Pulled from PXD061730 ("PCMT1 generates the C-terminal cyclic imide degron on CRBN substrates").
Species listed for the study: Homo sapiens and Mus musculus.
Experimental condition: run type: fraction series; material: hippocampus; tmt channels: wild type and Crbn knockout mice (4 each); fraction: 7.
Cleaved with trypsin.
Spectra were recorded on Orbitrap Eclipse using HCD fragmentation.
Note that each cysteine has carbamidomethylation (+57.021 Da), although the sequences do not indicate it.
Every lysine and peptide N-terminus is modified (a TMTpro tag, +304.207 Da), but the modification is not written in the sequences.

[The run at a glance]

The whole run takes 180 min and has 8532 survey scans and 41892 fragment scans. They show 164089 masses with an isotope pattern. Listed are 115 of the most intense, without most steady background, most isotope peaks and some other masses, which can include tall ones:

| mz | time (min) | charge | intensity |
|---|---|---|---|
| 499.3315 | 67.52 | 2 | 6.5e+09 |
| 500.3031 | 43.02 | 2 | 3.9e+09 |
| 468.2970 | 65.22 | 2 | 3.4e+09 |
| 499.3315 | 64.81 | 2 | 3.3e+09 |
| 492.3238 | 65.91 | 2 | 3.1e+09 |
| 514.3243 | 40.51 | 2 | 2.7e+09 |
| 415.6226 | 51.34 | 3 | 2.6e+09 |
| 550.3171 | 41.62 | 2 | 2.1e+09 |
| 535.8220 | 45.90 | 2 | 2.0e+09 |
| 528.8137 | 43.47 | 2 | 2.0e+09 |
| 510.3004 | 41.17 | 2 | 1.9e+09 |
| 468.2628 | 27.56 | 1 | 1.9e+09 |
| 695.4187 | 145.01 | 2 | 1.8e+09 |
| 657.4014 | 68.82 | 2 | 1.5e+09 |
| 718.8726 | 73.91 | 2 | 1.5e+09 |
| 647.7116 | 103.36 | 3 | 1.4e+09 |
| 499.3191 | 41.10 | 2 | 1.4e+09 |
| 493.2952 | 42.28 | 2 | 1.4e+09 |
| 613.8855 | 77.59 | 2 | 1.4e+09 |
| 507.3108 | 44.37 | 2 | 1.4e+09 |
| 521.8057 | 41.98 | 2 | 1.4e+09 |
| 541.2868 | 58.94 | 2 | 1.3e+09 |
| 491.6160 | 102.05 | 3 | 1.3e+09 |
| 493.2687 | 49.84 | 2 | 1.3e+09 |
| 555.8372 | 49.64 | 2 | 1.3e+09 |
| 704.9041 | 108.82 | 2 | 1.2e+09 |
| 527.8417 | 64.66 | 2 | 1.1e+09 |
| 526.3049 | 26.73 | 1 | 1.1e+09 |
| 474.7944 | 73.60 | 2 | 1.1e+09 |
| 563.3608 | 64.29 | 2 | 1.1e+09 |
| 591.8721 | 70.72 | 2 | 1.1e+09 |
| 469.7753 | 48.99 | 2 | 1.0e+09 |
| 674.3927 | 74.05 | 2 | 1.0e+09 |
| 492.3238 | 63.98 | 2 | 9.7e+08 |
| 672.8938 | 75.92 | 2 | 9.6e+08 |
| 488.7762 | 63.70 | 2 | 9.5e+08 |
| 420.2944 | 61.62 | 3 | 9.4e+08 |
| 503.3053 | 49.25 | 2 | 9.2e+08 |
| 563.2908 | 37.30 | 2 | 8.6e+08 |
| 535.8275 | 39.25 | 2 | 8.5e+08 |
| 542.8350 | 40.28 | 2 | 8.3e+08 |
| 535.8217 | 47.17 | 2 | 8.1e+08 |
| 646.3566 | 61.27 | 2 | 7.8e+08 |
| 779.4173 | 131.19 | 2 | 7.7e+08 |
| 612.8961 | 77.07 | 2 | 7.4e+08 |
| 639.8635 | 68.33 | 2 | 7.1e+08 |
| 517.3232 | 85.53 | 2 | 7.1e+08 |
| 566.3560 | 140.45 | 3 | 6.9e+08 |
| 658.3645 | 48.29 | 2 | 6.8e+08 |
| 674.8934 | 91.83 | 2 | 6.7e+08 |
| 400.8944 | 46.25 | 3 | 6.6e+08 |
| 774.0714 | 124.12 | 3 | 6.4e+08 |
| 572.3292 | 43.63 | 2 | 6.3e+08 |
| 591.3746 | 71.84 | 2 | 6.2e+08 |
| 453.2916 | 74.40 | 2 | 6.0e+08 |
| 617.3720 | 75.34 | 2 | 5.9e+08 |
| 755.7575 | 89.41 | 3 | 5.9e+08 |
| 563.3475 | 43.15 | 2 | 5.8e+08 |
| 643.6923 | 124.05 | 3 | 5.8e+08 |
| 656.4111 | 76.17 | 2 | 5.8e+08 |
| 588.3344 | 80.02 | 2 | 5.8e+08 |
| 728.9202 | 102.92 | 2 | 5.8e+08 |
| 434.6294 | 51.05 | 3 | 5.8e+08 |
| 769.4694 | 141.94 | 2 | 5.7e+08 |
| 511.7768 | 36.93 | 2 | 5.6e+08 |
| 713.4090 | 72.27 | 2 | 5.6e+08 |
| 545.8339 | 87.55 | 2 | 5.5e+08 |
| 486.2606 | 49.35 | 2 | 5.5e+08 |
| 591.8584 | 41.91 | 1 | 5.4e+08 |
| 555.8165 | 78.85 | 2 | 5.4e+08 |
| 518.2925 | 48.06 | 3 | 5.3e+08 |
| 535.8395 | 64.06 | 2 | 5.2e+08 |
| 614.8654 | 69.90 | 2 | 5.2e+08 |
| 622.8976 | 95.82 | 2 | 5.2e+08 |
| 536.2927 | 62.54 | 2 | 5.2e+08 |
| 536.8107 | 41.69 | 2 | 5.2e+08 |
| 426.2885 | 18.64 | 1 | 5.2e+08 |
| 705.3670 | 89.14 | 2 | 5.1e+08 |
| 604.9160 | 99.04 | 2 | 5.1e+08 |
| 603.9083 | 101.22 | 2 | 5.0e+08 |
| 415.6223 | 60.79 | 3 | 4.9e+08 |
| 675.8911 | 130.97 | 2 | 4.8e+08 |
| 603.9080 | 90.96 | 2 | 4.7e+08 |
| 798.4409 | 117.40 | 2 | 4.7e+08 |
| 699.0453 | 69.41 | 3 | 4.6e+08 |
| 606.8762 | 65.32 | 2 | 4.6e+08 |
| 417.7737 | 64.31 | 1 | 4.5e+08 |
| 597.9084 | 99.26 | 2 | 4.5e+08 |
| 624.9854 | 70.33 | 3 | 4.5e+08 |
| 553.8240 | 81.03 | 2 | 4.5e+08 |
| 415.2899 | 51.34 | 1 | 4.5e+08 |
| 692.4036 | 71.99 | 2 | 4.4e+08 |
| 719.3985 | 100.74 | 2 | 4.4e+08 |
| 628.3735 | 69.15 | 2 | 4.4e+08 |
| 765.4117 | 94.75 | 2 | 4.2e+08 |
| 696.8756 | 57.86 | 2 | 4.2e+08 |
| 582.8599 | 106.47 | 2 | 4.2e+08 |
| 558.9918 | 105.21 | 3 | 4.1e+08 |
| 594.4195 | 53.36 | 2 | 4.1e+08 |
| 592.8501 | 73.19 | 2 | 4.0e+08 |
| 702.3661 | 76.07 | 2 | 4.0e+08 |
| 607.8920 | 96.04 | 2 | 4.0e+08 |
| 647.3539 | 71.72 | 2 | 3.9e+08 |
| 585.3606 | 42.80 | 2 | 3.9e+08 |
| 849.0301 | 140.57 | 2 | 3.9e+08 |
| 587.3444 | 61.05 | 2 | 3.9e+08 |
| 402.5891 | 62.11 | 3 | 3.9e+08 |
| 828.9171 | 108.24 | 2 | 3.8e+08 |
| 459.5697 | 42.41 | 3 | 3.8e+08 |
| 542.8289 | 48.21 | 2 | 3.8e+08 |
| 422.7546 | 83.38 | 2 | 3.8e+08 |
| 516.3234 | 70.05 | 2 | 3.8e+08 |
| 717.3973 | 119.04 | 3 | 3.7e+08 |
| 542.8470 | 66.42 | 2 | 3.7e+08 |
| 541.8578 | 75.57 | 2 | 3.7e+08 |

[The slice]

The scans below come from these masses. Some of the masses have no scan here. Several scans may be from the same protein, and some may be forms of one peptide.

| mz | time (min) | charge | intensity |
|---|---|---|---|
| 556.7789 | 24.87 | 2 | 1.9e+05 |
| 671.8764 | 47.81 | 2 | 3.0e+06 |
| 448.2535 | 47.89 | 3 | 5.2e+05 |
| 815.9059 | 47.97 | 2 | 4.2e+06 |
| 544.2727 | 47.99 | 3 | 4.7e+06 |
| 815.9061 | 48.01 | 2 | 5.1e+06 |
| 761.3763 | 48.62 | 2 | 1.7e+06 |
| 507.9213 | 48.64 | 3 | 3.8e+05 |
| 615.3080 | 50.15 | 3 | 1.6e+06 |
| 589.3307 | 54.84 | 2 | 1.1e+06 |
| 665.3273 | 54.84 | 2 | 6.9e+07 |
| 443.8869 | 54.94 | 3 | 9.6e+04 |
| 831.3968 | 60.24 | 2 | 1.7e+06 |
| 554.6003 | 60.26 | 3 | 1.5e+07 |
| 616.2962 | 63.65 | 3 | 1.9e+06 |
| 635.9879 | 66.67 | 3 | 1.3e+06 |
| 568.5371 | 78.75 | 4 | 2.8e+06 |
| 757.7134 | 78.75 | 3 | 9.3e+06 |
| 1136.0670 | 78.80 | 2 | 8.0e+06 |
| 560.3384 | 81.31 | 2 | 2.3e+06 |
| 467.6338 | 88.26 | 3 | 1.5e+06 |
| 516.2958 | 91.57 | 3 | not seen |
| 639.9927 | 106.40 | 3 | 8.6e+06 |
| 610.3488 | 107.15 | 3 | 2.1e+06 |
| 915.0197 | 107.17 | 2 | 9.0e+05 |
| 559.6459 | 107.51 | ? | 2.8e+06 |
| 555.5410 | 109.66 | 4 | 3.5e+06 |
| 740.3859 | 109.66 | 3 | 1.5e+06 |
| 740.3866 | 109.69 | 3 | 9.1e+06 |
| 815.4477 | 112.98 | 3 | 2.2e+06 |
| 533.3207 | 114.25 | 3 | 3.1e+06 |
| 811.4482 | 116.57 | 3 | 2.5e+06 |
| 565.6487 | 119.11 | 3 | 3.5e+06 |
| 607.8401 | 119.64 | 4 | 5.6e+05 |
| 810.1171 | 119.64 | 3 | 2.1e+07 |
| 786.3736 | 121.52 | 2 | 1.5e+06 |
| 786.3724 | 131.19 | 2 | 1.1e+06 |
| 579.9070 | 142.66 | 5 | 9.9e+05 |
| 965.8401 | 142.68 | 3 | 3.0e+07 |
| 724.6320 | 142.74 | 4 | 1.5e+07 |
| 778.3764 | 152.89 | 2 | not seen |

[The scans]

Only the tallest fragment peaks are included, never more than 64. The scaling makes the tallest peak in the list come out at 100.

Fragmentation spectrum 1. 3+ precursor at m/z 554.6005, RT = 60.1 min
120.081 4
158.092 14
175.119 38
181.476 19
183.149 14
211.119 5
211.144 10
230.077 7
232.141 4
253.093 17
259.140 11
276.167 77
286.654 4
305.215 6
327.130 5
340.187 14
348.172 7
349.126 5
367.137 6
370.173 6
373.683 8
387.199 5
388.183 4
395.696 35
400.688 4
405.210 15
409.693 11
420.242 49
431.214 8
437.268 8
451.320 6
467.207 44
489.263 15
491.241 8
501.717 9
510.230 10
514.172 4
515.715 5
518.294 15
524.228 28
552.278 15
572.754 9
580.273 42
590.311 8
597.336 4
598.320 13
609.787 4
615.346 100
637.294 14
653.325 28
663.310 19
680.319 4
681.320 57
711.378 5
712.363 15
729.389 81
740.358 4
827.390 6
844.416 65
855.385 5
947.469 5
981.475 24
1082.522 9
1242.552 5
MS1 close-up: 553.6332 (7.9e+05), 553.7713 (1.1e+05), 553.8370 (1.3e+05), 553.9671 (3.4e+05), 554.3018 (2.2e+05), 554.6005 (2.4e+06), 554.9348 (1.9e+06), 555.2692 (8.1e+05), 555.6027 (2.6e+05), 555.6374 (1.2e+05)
Rank 1: DCTHDNPLETR (confidence 99%)
Identified fragments: y1-NH3+ (158.092); y1+ (175.119); internal PL-CO (183.149); internal PL (211.144); internal DN (230.077); internal HD (253.093); y2-NH3+ (259.140); y2+ (276.167); intact tag (305.215); internal DNP (327.130); internal PLE (340.187); internal HDN (367.137); y3-H2O+ (387.199); y3-NH3+ (388.183); b4-H2O++ (400.688); y3+ (405.210); b4++ (409.693); b1+ (420.242); b5++ (467.207); y8++ (491.241); internal CTHD (514.172); b6-NH3++ (515.715); y4+ (518.294); b6++ (524.228); a2+ (552.278); b7++ (572.754); b2+ (580.273); y5-H2O+ (597.336); y5-NH3+ (598.320); y5+ (615.346); a3+ (653.325); b3-H2O+ (663.310); b3+ (681.320); y6-H2O+ (711.378); y6-NH3+ (712.363); y6+ (729.389); y7-NH3+ (827.390); y7+ (844.416); y8+ (981.475); y9+ (1082.522); y10+ (1242.552)

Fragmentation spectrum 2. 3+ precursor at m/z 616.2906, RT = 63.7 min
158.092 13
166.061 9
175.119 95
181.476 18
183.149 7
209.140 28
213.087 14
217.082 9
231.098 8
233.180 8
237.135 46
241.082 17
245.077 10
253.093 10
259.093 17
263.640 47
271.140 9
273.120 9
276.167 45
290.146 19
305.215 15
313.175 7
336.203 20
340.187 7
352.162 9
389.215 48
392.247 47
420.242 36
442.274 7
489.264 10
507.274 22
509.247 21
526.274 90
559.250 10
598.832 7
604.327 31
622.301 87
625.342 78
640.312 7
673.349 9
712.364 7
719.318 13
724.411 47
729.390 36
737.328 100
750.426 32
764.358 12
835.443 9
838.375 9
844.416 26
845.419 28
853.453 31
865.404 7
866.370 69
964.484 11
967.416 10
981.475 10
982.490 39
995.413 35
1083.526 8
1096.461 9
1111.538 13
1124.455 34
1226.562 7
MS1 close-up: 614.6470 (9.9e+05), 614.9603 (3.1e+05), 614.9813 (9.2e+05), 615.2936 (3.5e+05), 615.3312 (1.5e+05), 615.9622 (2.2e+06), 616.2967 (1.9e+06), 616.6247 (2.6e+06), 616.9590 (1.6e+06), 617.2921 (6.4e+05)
Rank 1: SPDCTHDNPLETR selected as M+1 (confidence 55%)
Identified fragments: y1-NH3+ (158.092); y1+ (175.119); y2+ (276.167); intact tag (305.215); internal PLE (340.187); b1+ (392.247); b7++ (559.250); b3+ (604.327); y6-NH3+ (712.364); y6+ (729.390); b4+ (764.358); y7+ (844.416); y7+ M+1 (845.419); b5+ (865.404); y8+ (981.475)

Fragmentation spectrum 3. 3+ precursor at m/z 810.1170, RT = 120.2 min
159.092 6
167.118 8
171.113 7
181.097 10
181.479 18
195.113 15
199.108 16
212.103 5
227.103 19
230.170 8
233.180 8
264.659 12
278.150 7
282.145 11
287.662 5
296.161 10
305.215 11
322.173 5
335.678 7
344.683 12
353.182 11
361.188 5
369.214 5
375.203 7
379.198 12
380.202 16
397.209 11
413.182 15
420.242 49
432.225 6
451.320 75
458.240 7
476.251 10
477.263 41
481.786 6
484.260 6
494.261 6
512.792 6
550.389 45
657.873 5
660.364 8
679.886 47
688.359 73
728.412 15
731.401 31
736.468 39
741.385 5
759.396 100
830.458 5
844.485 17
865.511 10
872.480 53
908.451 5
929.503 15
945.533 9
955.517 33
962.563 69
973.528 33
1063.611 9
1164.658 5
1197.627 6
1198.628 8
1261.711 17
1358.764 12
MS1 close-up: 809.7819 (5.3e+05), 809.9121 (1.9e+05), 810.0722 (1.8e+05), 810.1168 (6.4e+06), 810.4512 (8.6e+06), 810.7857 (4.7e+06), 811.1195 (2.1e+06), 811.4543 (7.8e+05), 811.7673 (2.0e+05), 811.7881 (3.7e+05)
Rank 1: DGPNALTPPPTTPEWVK (confidence 99%)
Identified fragments: immonium W (159.092); internal PP-CO (167.118); internal TP-CO (171.113); internal TP-H2O (181.097); internal PP (195.113); internal TP (199.108); internal PN (212.103); internal PE (227.103); internal TPP-H2O (278.150); internal TPP (296.161); intact tag (305.215); internal PPTT (397.209); internal PEW (413.182); b1+ (420.242); y1+ (451.320); b2+ (477.263); y5++ (481.786); internal PPPTT (494.261); y2+ (550.389); a4+ (660.364); y9++ (679.886); b4+ (688.359); y10++ (728.412); a5+ (731.401); y3+ (736.468); b5-H2O+ (741.385); b5+ (759.396); a6+ (844.485); y4+ (865.511); b6+ (872.480); y5-NH3+ (945.533); b7-H2O+ (955.517); y5+ (962.563); b7+ (973.528); y6+ (1063.611); y7+ (1164.658); y8+ (1261.711); y9+ (1358.764)

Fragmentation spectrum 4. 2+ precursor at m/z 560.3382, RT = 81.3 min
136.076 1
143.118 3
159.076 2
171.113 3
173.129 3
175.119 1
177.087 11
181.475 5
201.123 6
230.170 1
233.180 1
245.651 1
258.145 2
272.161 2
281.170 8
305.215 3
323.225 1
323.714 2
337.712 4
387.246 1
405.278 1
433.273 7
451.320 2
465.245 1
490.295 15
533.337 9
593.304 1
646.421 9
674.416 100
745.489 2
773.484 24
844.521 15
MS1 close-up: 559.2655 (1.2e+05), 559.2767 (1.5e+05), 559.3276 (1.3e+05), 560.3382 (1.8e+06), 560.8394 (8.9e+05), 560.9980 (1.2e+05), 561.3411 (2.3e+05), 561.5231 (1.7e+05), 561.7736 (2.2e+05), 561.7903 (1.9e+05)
Rank 1: QGAIVAVTG (confidence 99%)
Identified fragments: internal VA-CO (143.118); y2-H2O+ (159.076); internal VA (171.113); internal VT-CO (173.129); y2+ (177.087); internal VT (201.123); y3-H2O+ (258.145); internal AVT (272.161); intact tag (305.215); a1+ (405.278); b1+ (433.273); b2+ (490.295); a3+ (533.337); a4+ (646.421); b4+ (674.416); a5+ (745.489); b5+ (773.484); b6+ (844.521)

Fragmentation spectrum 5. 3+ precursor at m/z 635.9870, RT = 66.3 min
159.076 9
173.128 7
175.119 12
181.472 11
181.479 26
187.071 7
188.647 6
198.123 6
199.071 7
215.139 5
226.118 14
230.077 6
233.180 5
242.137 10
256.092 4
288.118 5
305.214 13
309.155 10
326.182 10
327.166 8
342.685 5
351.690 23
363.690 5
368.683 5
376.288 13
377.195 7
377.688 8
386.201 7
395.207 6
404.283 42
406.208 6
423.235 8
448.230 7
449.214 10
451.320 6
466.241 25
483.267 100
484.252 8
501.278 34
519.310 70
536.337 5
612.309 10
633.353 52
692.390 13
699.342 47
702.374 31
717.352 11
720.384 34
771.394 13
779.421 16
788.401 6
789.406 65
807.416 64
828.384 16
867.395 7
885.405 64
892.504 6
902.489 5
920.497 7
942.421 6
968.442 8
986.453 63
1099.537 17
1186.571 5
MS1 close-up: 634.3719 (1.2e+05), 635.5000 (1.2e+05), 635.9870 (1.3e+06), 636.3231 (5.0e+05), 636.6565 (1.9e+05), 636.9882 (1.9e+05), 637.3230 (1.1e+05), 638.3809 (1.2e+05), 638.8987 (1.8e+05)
Rank 1: no reliable match

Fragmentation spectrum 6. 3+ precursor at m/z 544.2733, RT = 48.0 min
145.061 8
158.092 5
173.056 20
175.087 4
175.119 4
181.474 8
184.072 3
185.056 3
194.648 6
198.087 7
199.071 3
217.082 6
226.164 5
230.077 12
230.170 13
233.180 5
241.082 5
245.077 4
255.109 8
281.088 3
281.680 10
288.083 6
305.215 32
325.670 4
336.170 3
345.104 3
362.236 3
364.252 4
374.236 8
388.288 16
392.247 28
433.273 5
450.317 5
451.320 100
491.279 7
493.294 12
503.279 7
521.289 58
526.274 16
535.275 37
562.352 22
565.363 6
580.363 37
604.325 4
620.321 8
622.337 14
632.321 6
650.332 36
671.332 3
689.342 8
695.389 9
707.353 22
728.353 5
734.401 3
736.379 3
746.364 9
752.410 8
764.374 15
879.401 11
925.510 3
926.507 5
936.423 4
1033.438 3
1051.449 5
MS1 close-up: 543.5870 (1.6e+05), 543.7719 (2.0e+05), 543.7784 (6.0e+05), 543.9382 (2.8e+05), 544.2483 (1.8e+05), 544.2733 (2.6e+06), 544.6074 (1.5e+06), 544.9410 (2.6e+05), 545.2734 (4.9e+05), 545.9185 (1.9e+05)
Rank 1: SEEGGDGDEK (confidence 99%)
Identified fragments: internal GD-CO (145.061); internal GD (173.056); internal DE-CO (217.082); y1++ (226.164); internal GGD (230.077); internal DE (245.077); y2-H2O++ (281.680); internal DGD (288.083); intact tag (305.215); internal GDGD (345.104); a1+ (364.252); b1+ (392.247); y1+ (451.320); a2+ (493.294); b2-H2O+ (503.279); b2+ (521.289); y2-H2O+ (562.352); y2+ (580.363); a3+ (622.337); b3-H2O+ (632.321); b3+ (650.332); b4-H2O+ (689.342); y3+ (695.389); b4+ (707.353); y4-H2O+ (734.401); a5+ (736.379); b5-H2O+ (746.364); y4+ (752.410); b5+ (764.374); b6+ (879.401); b7+ (936.423); b8-H2O+ (1033.438); b8+ (1051.449)

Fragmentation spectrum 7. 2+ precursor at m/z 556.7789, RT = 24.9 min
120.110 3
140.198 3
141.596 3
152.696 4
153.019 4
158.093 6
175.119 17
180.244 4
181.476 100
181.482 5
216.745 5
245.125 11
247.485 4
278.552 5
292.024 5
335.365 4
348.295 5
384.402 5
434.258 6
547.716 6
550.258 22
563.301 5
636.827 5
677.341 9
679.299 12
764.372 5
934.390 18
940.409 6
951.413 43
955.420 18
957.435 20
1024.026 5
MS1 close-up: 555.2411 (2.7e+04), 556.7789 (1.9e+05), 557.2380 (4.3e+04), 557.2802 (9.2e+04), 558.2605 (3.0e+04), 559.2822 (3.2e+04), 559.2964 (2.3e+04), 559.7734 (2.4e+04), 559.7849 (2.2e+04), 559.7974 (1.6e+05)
Rank 1: EEGGSSSR (confidence 98%)
Identified fragments: y1-NH3+ (158.093); y1+ (175.119); y2-NH3+ (245.125); b1+ (434.258); y6+ (550.258); b2+ (563.301); b4+ (677.341); y7+ (679.299); b5+ (764.372)

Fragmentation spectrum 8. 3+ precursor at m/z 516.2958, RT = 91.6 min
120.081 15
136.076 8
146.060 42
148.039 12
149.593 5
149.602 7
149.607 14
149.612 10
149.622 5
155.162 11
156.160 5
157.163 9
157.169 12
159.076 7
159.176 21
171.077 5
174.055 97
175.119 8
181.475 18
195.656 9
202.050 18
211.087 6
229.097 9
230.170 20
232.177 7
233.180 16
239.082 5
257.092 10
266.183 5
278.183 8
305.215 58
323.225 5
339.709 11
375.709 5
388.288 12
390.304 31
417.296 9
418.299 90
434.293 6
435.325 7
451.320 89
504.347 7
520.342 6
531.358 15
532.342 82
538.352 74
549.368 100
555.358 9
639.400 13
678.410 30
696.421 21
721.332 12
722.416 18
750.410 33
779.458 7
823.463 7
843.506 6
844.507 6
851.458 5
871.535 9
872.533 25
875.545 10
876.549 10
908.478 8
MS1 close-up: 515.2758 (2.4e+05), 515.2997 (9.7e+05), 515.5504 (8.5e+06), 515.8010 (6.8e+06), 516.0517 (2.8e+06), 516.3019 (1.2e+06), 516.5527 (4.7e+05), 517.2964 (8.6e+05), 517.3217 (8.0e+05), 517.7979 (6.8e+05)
Rank 1: LNW[+31.9898]TGTSK (confidence 90%)
Identified fragments: internal TG (159.076); intact tag (305.215); y4-H2O++ (339.709); a1+ (390.304); b1+ (418.299); y1-NH3+ (434.293); y1+ (451.320); a2+ (504.347); y2-H2O+ (520.342); b2+ (532.342); y2+ (538.352); y3+ (639.400); y4-H2O+ (678.410); y4+ (696.421); a3+ (722.416); b3+ (750.410); y5-H2O+ (779.458); a4+ (823.463); b4+ (851.458); b5+ (908.478)

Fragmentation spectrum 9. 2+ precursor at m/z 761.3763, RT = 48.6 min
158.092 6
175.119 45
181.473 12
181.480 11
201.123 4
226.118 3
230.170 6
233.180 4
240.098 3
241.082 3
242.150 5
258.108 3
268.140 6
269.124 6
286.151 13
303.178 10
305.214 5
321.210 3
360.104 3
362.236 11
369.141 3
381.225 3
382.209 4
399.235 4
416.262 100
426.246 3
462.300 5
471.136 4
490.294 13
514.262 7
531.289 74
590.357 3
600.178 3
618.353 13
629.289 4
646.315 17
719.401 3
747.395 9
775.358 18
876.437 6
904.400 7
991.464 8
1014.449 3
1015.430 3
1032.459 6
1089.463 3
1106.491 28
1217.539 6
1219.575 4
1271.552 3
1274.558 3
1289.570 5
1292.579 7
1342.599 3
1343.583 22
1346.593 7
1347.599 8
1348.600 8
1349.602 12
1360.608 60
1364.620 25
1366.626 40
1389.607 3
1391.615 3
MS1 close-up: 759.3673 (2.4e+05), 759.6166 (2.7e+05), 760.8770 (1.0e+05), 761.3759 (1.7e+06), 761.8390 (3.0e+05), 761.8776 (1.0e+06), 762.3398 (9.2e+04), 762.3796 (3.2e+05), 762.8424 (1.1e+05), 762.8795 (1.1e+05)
Rank 1: GQQEEDDLQR (confidence 99%)
Identified fragments: y1-NH3+ (158.092); y1+ (175.119); internal QE-H2O (240.098); internal LQ (242.150); internal QE (258.108); y2-NH3+ (286.151); y2+ (303.178); intact tag (305.214); internal EDD (360.104); b1+ (362.236); y3-NH3+ (399.235); y3+ (416.262); a2+ (462.300); b2+ (490.294); y4-NH3+ (514.262); y4+ (531.289); a3+ (590.357); b3+ (618.353); y5-NH3+ (629.289); y5+ (646.315); a4+ (719.401); b4+ (747.395); y6+ (775.358); b5+ (876.437); y7+ (904.400); b6+ (991.464); y8-H2O+ (1014.449); y8-NH3+ (1015.430); y8+ (1032.459); b7-NH3+ (1089.463); b7+ (1106.491); b8+ (1219.575)

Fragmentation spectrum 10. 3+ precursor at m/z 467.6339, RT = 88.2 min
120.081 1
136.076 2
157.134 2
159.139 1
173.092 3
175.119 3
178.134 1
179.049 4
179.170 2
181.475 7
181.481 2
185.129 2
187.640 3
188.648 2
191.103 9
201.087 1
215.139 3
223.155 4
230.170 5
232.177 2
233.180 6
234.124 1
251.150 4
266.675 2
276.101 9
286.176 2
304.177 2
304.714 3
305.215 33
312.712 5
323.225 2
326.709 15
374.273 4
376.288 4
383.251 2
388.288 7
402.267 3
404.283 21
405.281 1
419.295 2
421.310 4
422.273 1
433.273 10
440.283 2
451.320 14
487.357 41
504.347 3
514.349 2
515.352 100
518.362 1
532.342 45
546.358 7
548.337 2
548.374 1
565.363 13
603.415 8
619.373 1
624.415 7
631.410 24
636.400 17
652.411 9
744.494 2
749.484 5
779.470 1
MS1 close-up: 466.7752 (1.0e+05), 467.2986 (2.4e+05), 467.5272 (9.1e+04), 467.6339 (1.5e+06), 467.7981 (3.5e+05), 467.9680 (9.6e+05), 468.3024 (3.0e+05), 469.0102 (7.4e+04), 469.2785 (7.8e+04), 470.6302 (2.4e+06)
Rank 1: PLHLANK (confidence 99%)
Identified fragments: internal LA-CO (157.134); internal LA (185.129); internal LH-CO (223.155); internal LH (251.150); intact tag (305.215); b3++ (326.709); a1+ (374.273); b4++ (383.251); b1+ (402.267); y1+ (451.320); a2+ (487.357); b2+ (515.352); y2-NH3+ (548.337); y2+ (565.363); y3-NH3+ (619.373); a3+ (624.415); y3+ (636.400); b3+ (652.411); y4+ (749.484)

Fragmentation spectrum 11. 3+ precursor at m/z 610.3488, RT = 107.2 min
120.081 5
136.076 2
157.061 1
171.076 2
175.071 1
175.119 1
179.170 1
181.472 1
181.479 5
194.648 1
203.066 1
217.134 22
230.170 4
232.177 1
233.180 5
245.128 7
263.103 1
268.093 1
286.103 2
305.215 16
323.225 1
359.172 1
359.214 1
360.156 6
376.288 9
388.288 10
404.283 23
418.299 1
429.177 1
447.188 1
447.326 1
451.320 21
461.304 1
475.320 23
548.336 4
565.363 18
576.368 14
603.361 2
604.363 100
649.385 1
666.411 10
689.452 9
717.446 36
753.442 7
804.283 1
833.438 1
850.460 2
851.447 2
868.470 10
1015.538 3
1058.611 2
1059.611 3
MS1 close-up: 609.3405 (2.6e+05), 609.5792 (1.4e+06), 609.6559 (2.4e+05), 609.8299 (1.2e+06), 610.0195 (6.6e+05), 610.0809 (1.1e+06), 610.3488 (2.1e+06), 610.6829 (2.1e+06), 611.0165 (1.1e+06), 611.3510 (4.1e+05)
Rank 1: VAEIPFN[+0.9840]STNK (confidence 99%)
Identified fragments: immonium F (120.081); internal N[+0.9840]S-CO (175.071); internal N[+0.9840]S (203.066); internal PF-CO (217.134); internal PF (245.128); internal FN[+0.9840] (263.103); intact tag (305.215); internal PFN[+0.9840] (360.156); a1+ (376.288); b1+ (404.283); internal PFN[+0.9840]S (447.188); a2+ (447.326); y1+ (451.320); b2+ (475.320); y2-NH3+ (548.336); y2+ (565.363); a3+ (576.368); b3+ (604.363); y3-NH3+ (649.385); y3+ (666.411); a4+ (689.452); b4+ (717.446); y4+ (753.442); y5-H2O+ (850.460); y5-NH3+ (851.447); y5+ (868.470); y6+ (1015.538)

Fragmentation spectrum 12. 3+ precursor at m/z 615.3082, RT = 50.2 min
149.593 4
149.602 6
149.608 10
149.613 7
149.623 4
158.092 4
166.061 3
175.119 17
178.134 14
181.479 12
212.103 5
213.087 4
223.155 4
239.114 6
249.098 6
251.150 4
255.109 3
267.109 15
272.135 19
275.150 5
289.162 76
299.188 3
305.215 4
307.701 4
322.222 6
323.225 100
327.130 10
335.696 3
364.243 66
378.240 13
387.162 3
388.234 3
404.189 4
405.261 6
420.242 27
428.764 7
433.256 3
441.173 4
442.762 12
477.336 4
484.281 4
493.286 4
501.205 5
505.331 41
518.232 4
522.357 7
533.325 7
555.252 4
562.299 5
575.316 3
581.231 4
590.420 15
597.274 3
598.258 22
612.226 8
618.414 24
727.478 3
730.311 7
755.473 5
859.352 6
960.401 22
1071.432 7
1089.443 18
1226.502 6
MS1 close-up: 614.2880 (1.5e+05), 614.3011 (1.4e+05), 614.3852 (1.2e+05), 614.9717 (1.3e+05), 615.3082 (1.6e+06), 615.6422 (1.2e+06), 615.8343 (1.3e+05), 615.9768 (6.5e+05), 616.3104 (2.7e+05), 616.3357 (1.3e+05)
Rank 1: LSIHETEDPNDNR (confidence 99%)
Identified fragments: y1-NH3+ (158.092); y1+ (175.119); internal PN (212.103); internal DP (213.087); internal IH-CO (223.155); internal HE-CO (239.114); internal HE-H2O (249.098); internal IH (251.150); internal HE (267.109); y2-NH3+ (272.135); y2+ (289.162); intact tag (305.215); internal DPN (327.130); b4++ (378.240); y3-NH3+ (387.162); y3+ (404.189); internal PNDN (441.173); b5++ (442.762); a2+ (477.336); b6-H2O++ (484.281); b6++ (493.286); y4-NH3+ (501.205); b2+ (505.331); y4+ (518.232); a3+ (590.420); y5-H2O+ (597.274); y5-NH3+ (598.258); b3+ (618.414); a4+ (727.478); y6+ (730.311); b4+ (755.473); y7+ (859.352); y8+ (960.401); y9-H2O+ (1071.432); y9+ (1089.443); y10+ (1226.502)

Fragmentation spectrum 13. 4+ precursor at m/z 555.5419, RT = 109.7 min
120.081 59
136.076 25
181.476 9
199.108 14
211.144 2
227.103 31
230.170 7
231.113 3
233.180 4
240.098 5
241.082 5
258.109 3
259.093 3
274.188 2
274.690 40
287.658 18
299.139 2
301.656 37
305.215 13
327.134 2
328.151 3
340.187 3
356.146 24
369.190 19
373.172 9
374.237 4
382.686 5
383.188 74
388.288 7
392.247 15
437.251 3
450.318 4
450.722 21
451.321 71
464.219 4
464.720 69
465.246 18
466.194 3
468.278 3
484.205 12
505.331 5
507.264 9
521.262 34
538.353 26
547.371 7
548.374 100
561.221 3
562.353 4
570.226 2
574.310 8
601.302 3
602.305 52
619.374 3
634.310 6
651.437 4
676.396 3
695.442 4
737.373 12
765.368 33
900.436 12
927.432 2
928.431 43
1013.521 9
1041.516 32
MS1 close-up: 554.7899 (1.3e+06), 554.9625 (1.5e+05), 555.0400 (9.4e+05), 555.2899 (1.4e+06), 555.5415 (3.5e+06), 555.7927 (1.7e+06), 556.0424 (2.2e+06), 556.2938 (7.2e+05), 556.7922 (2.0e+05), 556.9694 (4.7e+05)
Rank 1: CHYYLPEEQFPK (confidence 99%)
Identified fragments: immonium F (120.081); immonium Y (136.076); internal PE-CO (199.108); internal LP (211.144); internal PE (227.103); internal EQ-H2O (240.098); internal EE-H2O (241.082); internal EQ (258.109); internal EE (259.093); y2++ (274.690); internal YY-CO (299.139); b2++ (301.656); intact tag (305.215); internal YY (327.134); internal LPE (340.187); internal PEE (356.146); b3++ (383.188); a1+ (437.251); y1+ (451.321); b4++ (464.720); b1+ (465.246); internal PEEQ (484.205); b5++ (521.262); y2+ (548.374); a2+ (574.310); b2+ (602.305); b7++ (634.310); y3+ (695.442); a3+ (737.373); b3+ (765.368); a4+ (900.436); b4+ (928.431); a5+ (1013.521); b5+ (1041.516)

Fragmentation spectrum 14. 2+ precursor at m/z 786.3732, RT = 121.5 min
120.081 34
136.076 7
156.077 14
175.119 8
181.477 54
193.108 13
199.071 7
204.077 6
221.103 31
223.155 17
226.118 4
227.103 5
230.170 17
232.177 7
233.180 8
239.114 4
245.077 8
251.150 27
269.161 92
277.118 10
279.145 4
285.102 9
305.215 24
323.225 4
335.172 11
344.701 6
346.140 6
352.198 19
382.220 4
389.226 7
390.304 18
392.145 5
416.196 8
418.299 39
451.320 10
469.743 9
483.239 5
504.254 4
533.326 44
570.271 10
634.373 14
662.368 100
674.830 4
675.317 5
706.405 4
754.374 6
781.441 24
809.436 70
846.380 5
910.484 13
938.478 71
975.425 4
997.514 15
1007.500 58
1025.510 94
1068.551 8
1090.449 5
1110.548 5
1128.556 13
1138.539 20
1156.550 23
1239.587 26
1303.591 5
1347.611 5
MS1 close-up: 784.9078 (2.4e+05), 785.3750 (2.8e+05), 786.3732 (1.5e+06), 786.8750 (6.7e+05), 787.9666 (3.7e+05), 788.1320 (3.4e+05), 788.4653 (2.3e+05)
Rank 1: IDEFESMM[+15.9949]HL (confidence 99%)
Identified fragments: immonium F (120.081); internal DE (245.077); y2-H2O+ (251.150); y2+ (269.161); internal EF (277.118); internal M[+15.9949]H (285.102); intact tag (305.215); y3-CH4SO+ (352.198); a1+ (390.304); internal DEF (392.145); y3+ (416.196); b1+ (418.299); y4-CH4SO+ (483.239); b2+ (533.326); y5-CH4SO+ (570.271); a3+ (634.373); b3+ (662.368); parent-CH4SO++ (754.374); a4+ (781.441); b4+ (809.436); y7-CH4SO+ (846.380); a5+ (910.484); b5+ (938.478); y8-CH4SO+ (975.425); a6+ (997.514); b6-H2O+ (1007.500); b6+ (1025.510); y9-CH4SO+ (1090.449); a7+ (1128.556); b7-H2O+ (1138.539); b7+ (1156.550); b8-CH4SO+ (1239.587); b8+ (1303.591)

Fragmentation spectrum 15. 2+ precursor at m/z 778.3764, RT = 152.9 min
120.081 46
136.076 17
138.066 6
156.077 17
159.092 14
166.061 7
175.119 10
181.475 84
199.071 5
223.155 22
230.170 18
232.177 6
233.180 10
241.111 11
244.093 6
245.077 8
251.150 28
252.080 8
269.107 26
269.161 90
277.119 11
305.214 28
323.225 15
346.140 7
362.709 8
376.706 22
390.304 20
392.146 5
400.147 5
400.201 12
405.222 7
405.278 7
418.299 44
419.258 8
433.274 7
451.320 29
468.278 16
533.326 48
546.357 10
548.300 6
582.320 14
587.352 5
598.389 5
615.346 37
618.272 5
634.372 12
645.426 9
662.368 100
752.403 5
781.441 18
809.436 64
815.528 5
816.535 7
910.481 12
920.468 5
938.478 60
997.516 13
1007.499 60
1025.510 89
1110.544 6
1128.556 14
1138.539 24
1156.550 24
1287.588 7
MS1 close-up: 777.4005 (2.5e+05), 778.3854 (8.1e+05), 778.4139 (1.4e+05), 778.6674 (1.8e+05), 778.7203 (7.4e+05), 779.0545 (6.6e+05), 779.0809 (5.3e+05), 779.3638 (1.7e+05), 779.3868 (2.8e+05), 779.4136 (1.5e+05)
Against scan 14, the neutral mass is about 15.99 Da lighter. Recurring here: that scan's b1+, b2+, b3+, b4+, b5+, b6+, b7+ and y2+. Shifted by that mass: that scan's b8+ to 1287.588, y3+ to 400.201.
Rank 1: IDEFESMMHL (confidence 99%)
Identified fragments: immonium F (120.081); internal MH-CO (241.111); internal DE (245.077); y2-H2O+ (251.150); internal MH (269.107); y2+ (269.161); internal EF (277.119); intact tag (305.214); a1+ (390.304); internal DEF (392.146); internal MMH (400.147); y3+ (400.201); b1+ (418.299); b2+ (533.326); y5+ (618.272); a3+ (634.372); b3+ (662.368); a4+ (781.441); b4+ (809.436); a5+ (910.481); b5-H2O+ (920.468); b5+ (938.478); a6+ (997.516); b6-H2O+ (1007.499); b6+ (1025.510); a7+ (1128.556); b7-H2O+ (1138.539); b7+ (1156.550); b8+ (1287.588)

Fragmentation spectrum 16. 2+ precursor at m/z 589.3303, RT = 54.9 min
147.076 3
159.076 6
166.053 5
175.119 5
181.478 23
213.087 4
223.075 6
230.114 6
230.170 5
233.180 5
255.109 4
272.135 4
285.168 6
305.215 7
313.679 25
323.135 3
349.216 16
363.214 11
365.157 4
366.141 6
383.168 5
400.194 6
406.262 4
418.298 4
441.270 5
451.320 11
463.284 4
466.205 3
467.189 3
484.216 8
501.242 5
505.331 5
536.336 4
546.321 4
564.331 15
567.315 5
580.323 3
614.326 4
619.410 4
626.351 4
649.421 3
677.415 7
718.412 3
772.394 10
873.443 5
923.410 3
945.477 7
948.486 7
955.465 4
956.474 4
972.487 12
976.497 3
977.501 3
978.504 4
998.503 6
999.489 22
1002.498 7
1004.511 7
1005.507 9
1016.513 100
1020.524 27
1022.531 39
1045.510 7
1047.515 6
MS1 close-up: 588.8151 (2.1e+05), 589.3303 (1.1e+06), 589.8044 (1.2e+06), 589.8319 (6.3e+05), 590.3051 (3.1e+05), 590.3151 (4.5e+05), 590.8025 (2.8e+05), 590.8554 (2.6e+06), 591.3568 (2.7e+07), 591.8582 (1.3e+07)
Rank 1: TGTLTQN[-17.0265]R (confidence 75%)
Identified fragments: y1+ (175.119); y2-NH3+ (255.109); y2+ (272.135); intact tag (305.215); y3-NH3+ (383.168); y3+ (400.194); b1+ (406.262); b2+ (463.284); y4-NH3+ (484.216); y4+ (501.242); a3+ (536.336); b3-H2O+ (546.321); b3+ (564.331); parent-H2O++ (580.323); y5+ (614.326); a4+ (649.421); b4+ (677.415); y7+ (772.394)

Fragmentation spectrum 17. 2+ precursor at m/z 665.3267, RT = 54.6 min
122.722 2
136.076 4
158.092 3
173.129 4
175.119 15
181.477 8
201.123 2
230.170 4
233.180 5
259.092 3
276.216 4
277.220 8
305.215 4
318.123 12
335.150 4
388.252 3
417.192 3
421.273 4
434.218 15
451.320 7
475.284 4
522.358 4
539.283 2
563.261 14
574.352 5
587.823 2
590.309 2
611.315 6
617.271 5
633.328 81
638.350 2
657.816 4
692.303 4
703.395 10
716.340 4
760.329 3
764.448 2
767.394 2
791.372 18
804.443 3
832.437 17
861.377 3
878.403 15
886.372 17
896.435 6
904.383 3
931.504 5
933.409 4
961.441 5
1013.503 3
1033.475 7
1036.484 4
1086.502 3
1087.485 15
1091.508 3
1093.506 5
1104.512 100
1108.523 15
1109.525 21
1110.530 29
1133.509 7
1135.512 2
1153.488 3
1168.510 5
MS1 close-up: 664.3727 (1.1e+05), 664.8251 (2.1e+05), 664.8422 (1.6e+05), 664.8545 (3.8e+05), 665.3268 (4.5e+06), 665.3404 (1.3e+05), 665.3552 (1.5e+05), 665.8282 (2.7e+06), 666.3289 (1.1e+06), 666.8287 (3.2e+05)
Rank 1: M[+15.9949]SVEEVCR (confidence 99%)
Identified fragments: y1-NH3+ (158.092); y1+ (175.119); intact tag (305.215); y2-NH3+ (318.123); y2+ (335.150); y3-NH3+ (417.192); y3+ (434.218); b2-CH4SO+ (475.284); b2+ (539.283); y4+ (563.261); b3-CH4SO+ (574.352); parent-CH4SO++ (633.328); b3+ (638.350); y5+ (692.303); b4-CH4SO+ (703.395); b4+ (767.394); y6+ (791.372); b5-CH4SO+ (832.437); y7-NH3+ (861.377); y7+ (878.403); b5+ (896.435); b6-CH4SO+ (931.504)

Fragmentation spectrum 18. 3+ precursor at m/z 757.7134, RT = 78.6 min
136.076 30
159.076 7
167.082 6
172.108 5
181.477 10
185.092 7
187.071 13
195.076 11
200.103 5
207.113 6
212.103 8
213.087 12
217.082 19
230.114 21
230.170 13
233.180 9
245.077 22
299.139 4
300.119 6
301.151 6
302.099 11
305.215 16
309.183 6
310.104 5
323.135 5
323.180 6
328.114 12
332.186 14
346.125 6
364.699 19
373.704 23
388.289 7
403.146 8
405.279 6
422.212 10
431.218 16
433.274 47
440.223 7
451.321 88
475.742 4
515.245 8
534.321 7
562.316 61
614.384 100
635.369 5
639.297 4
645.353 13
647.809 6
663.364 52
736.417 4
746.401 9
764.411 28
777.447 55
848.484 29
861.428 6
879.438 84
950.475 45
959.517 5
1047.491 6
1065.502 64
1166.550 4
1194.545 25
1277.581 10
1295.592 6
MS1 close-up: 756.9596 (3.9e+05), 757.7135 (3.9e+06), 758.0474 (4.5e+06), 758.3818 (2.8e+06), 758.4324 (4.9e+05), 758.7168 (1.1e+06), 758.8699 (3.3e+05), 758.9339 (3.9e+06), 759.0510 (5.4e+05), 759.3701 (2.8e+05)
Rank 1: QETTDADETQAYYK (confidence 99%)
Identified fragments: immonium Y (136.076); internal DA-CO (159.076); internal QA-CO (172.108); internal DA (187.071); internal QA (200.103); internal TQ-H2O (212.103); internal TD (217.082); internal TQ (230.114); internal DE (245.077); internal TQA (301.151); internal DAD (302.099); intact tag (305.215); internal DET-H2O (328.114); internal DET (346.125); internal TDAD (403.146); a1+ (405.279); b1+ (433.274); y1+ (451.321); a2+ (534.321); b2+ (562.316); y2+ (614.384); a3+ (635.369); b3-H2O+ (645.353); b3+ (663.364); a4+ (736.417); b4-H2O+ (746.401); b4+ (764.411); y3+ (777.447); y4+ (848.484); b5-H2O+ (861.428); b5+ (879.438); b6+ (950.475); y5-NH3+ (959.517); b7-H2O+ (1047.491); b7+ (1065.502); a8+ (1166.550); b8+ (1194.545); b9-H2O+ (1277.581); b9+ (1295.592)

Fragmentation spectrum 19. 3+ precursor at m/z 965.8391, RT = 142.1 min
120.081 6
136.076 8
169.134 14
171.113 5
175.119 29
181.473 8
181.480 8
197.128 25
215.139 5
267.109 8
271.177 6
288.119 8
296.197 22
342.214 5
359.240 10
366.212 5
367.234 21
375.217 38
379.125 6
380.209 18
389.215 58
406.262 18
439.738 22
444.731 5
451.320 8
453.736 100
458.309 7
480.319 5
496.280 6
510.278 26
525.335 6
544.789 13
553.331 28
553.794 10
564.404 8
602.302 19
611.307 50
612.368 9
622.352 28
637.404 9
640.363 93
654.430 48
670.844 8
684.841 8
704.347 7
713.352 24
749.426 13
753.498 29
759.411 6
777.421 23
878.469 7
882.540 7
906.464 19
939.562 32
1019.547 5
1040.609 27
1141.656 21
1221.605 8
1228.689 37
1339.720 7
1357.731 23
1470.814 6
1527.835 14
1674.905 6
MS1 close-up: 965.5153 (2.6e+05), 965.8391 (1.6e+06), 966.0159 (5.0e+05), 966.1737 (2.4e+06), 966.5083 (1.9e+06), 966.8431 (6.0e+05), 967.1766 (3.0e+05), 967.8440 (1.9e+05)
Rank 1: TFSHELSDFGLESTTGEVPVVAIR (confidence 99%)
Identified fragments: immonium F (120.081); internal VP-CO (169.134); internal GL (171.113); y1+ (175.119); internal VP (197.128); internal HE (267.109); y2-NH3+ (271.177); internal TGE (288.119); internal VPV (296.197); y3-NH3+ (342.214); y3+ (359.240); internal PVVA (367.234); b4-H2O++ (380.209); b4++ (389.215); b1+ (406.262); b5-H2O++ (444.731); b5++ (453.736); y4+ (458.309); internal PVVAI (480.319); b6++ (510.278); a2+ (525.335); b7-H2O++ (544.789); b2+ (553.331); b7++ (553.794); b8-H2O++ (602.302); b8++ (611.307); a3+ (612.368); b3-H2O+ (622.352); y6-NH3+ (637.404); b3+ (640.363); y6+ (654.430); b9++ (684.841); b10-H2O++ (704.347); b10++ (713.352); a4+ (749.426); y7+ (753.498); b4-H2O+ (759.411); b4+ (777.421); a5+ (878.469); y8+ (882.540); b5+ (906.464); y9+ (939.562); b6+ (1019.547); y10+ (1040.609); y11+ (1141.656); b8+ (1221.605); y12+ (1228.689); y13-H2O+ (1339.720); y13+ (1357.731); y14+ (1470.814); y15+ (1527.835); y16+ (1674.905)

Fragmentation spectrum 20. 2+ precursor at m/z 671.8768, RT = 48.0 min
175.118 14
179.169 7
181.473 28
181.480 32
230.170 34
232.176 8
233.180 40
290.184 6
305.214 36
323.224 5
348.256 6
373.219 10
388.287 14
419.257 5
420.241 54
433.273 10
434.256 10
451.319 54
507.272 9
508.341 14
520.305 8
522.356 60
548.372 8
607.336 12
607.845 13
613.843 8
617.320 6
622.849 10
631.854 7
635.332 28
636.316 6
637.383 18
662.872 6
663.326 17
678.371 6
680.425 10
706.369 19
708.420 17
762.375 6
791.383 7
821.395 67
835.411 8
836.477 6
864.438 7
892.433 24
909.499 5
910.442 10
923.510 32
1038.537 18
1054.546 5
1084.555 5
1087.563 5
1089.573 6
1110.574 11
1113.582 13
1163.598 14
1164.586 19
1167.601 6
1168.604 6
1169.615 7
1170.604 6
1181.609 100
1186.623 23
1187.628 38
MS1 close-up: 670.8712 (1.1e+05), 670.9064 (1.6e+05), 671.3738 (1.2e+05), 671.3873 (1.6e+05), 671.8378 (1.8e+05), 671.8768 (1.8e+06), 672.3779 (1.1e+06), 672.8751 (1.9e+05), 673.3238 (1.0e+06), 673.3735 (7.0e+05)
Rank 1: DSQADAK (confidence 99%)
Identified fragments: intact tag (305.214); b1+ (420.241); y1+ (451.319); b2+ (507.272); y2+ (522.356); a3+ (607.336); b3-H2O+ (617.320); b3+ (635.332); y3+ (637.383); parent-H2O++ (662.872); a4+ (678.371); b4+ (706.369); y4+ (708.420); b5+ (821.395); y5+ (836.477); a6+ (864.438); b6+ (892.433); y6+ (923.510)

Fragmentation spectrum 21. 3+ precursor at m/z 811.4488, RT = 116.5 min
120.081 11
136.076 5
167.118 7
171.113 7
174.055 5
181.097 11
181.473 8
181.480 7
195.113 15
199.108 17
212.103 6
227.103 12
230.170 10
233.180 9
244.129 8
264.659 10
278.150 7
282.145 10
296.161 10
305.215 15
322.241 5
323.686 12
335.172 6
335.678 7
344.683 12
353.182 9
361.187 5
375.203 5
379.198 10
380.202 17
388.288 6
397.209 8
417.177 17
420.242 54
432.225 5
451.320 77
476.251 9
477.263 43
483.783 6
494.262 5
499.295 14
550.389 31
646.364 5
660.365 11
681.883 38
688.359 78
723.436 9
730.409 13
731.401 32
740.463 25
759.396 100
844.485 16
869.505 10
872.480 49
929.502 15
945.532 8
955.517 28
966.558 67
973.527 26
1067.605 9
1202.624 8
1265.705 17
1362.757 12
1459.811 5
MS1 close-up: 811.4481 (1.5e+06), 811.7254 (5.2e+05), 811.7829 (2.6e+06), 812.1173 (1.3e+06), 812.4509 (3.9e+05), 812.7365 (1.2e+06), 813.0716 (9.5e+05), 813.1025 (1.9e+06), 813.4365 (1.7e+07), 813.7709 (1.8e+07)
Relative to scan 3, this peptide measures about 4.00 Da heavier. The peaks in common include that scan's b1+, b2+, b4+, b5+, b6+, b7+, y1+ and y2+. Moved by the same mass, divided by the ion's charge: that scan's y3+ to 740.463, y4+ to 869.505, y5+ to 966.558, y5++ to 483.783, y6+ to 1067.605.
Rank 1: DGPNALTPPPTTPEW[+3.9949]VK (confidence 90%)
Identified fragments: internal PP-CO (167.118); internal TP-CO (171.113); internal TP-H2O (181.097); internal PP (195.113); internal TP (199.108); internal PN (212.103); internal PE (227.103); internal TPP-H2O (278.150); internal TPP (296.161); intact tag (305.215); internal PPTT (397.209); internal PEW[+3.9949] (417.177); b1+ (420.242); y1+ (451.320); b2+ (477.263); y5++ (483.783); internal PPPTT (494.262); y2+ (550.389); a4+ (660.365); y9++ (681.883); b4+ (688.359); y3-NH3+ (723.436); y10++ (730.409); a5+ (731.401); y3+ (740.463); b5+ (759.396); a6+ (844.485); y4+ (869.505); b6+ (872.480); a7+ (945.532); b7-H2O+ (955.517); y5+ (966.558); b7+ (973.527); y6+ (1067.605); y8+ (1265.705); y9+ (1362.757); y10+ (1459.811)

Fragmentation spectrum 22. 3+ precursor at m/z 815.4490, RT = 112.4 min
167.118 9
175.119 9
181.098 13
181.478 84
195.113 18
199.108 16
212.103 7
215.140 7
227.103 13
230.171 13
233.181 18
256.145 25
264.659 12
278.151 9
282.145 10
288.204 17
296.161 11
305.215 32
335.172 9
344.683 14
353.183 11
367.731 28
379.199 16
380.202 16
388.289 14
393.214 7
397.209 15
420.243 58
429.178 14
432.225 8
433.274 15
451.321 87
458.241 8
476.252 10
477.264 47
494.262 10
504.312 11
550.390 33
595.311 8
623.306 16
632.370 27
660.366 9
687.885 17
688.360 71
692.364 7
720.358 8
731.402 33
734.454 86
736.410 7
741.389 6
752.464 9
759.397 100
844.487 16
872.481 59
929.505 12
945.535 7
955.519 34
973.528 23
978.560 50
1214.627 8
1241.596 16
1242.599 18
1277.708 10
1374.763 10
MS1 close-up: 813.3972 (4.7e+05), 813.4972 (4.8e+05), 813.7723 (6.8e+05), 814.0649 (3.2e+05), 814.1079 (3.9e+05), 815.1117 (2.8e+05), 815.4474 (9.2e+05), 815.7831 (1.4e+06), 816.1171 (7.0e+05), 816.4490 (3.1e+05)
Relative to scan 3, this peptide measures about 16.00 Da heavier. Shared peaks include scan 3's b1+, b2+, b4+, b5+, b6+, b7+, y1+ and y2+. Moved by the same mass, divided by the ion's charge: scan 3's y3+ to 752.464, y5+ to 978.560, y8+ to 1277.708, y9+ to 1374.763, y9++ to 687.885.
Rank 1: DGPNALTPPPTTPEW[+15.9949]VK (confidence 90%)
Identified fragments: internal PP-CO (167.118); internal TP-H2O (181.098); internal PP (195.113); internal TP (199.108); internal PN (212.103); internal LT (215.140); internal PE (227.103); internal TPP-H2O (278.151); internal TPP (296.161); intact tag (305.215); internal TPPP (393.214); internal PPTT (397.209); b1+ (420.243); internal PEW[+15.9949] (429.178); y1+ (451.321); b2+ (477.264); internal PPPTT (494.262); y2+ (550.390); internal PPTTPE (623.306); a4+ (660.366); y9++ (687.885); b4+ (688.360); a5+ (731.402); y3-H2O+ (734.454); y10++ (736.410); b5-H2O+ (741.389); y3+ (752.464); b5+ (759.397); a6+ (844.487); b6+ (872.481); a7+ (945.535); b7-H2O+ (955.519); b7+ (973.528); y5+ (978.560); y8+ (1277.708); y9+ (1374.763)

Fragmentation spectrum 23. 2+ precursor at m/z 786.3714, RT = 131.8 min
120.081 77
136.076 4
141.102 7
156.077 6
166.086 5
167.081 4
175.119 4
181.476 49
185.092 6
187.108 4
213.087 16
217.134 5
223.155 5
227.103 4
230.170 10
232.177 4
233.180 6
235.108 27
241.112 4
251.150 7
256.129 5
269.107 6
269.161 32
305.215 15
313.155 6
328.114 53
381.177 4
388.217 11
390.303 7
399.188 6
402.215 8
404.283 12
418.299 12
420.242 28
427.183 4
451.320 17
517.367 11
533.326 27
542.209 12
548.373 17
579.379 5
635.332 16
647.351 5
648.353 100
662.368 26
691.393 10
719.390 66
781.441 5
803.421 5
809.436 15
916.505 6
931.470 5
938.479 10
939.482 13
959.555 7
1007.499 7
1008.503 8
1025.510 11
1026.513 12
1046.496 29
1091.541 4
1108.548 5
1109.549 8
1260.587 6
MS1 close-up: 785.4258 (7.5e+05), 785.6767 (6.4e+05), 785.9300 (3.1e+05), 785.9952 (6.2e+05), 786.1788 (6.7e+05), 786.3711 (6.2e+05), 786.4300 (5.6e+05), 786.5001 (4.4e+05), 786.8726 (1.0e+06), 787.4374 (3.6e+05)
Same precursor as scan 14, but 10 min later. A modification may sit on another residue here, which would move the fragments between the two sites. Shared peaks include scan 14's b1+, b2+, b3+, b4+, b5+, b6+ and y2+.
Rank 1: IDEFESM[+15.9949]MHL (confidence 55%); or IDEFESMM[+15.9949]HL (confidence 45%)
Identified fragments, taking the likeliest candidate: immonium F (120.081); y2-H2O+ (251.150); y2+ (269.161); intact tag (305.215); a1+ (390.303); b1+ (418.299); b2+ (533.326); b3+ (662.368); a4+ (781.441); b4+ (809.436); b5+ (938.479); b6-H2O+ (1007.499); b6-H2O+ M+1 (1008.503); b6+ (1025.510); b6+ M+1 (1026.513); b7-CH4SO+ (1108.548)

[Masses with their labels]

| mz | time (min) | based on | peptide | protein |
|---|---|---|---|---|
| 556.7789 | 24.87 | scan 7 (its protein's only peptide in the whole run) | EEGGSSSR | Tex9 (rests on one peptide) |
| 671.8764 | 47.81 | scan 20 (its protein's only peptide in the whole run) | DSQADAK | Kctd12b (rests on one peptide) |
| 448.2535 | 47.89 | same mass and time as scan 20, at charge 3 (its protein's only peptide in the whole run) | DSQADAK | Kctd12b (rests on one peptide) |
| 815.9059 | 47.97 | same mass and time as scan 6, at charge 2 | SEEGGDGDEK | Atp2b1 |
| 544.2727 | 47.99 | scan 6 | SEEGGDGDEK | Atp2b1 |
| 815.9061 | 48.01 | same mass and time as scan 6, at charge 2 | SEEGGDGDEK | Atp2b1 |
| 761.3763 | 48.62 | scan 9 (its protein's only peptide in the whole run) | GQQEEDDLQR | Ankrd13d (rests on one peptide) |
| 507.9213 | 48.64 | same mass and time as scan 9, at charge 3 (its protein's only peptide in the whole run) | GQQEEDDLQR | Ankrd13d (rests on one peptide) |
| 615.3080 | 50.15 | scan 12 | LSIHETEDPNDNR | Atp1a3 |
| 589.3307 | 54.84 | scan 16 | TGTLTQN[-17.0265]R (uncertain) | Atp1a3 (or a close relative), if the peptide is right |
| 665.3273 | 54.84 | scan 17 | M[+15.9949]SVEEVCR | Atp1a3 |
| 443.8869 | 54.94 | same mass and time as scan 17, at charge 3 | M[+15.9949]SVEEVCR | Atp1a3 |
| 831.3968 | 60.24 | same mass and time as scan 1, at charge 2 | DCTHDNPLETR | Atp1a3 |
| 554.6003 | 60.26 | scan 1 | DCTHDNPLETR | Atp1a3 |
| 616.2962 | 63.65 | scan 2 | SPDCTHDNPLETR selected as M+1 (uncertain) | Atp1a3, if the peptide is right |
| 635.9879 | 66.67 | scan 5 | unassigned | - |
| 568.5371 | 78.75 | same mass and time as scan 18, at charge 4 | QETTDADETQAYYK | Ermn |
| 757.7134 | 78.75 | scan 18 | QETTDADETQAYYK | Ermn |
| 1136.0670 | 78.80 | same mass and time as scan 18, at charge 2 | QETTDADETQAYYK | Ermn |
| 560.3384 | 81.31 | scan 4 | QGAIVAVTG | Atp1a3 (or a close relative) |
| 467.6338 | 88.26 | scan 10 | PLHLANK | Pdia3 |
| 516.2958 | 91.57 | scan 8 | LNW[+31.9898]TGTSK | Ahsa1 |
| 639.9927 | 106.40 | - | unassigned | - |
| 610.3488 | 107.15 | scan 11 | VAEIPFN[+0.9840]STNK | Atp1a3 (or a close relative) |
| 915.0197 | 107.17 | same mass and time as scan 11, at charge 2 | VAEIPFN[+0.9840]STNK | Atp1a3 (or a close relative) |
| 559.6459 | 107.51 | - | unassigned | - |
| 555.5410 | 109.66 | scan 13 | CHYYLPEEQFPK | Atp1a3 |
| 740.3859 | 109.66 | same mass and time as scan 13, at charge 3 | CHYYLPEEQFPK | Atp1a3 |
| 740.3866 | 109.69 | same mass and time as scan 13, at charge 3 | CHYYLPEEQFPK | Atp1a3 |
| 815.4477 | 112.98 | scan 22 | DGPNALTPPPTTPEW[+15.9949]VK | Atp1a3 (or a close relative) |
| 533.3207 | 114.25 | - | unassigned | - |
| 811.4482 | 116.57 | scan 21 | DGPNALTPPPTTPEW[+3.9949]VK | Atp1a3 (or a close relative) |
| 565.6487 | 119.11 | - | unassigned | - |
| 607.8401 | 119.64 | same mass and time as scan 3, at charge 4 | DGPNALTPPPTTPEWVK | Atp1a3 (or a close relative) |
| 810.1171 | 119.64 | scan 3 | DGPNALTPPPTTPEWVK | Atp1a3 (or a close relative) |
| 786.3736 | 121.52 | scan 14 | IDEFESMM[+15.9949]HL | Ermn |
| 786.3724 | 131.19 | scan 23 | IDEFESM[+15.9949]MHL (site uncertain) | Ermn |
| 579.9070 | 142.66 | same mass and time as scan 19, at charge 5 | TFSHELSDFGLESTTGEVPVVAIR | Pdia3 |
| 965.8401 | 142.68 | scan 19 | TFSHELSDFGLESTTGEVPVVAIR | Pdia3 |
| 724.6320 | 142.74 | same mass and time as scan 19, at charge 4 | TFSHELSDFGLESTTGEVPVVAIR | Pdia3 |
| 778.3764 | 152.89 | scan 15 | IDEFESMMHL | Ermn |

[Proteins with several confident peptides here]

- Scans 1, 3, 4, 11, 12, 13, 17, 21 and 22: 7 peptides of Sodium/potassium-transporting ATPase subunit alpha-3 (Atp1a3, Q6PIC6). These scans cover residues 36-43, 65-81, 220-230, 467-477, 480-492, 546-557 and 698-706 of its 1013 residues. 3 of the peptides could also come from a close relative. Scans 2 and 16 may belong here too.
- Scans 10 and 19: 2 peptides of Protein disulfide-isomerase A3 (Pdia3, P27773). These scans cover residues 208-214 and 306-329 of its 505 residues.
- Scans 14, 15, 18 and 23: 2 peptides of Ermin (Ermn, Q5EBJ4). These scans cover residues 31-44 and 272-281 of its 281 residues.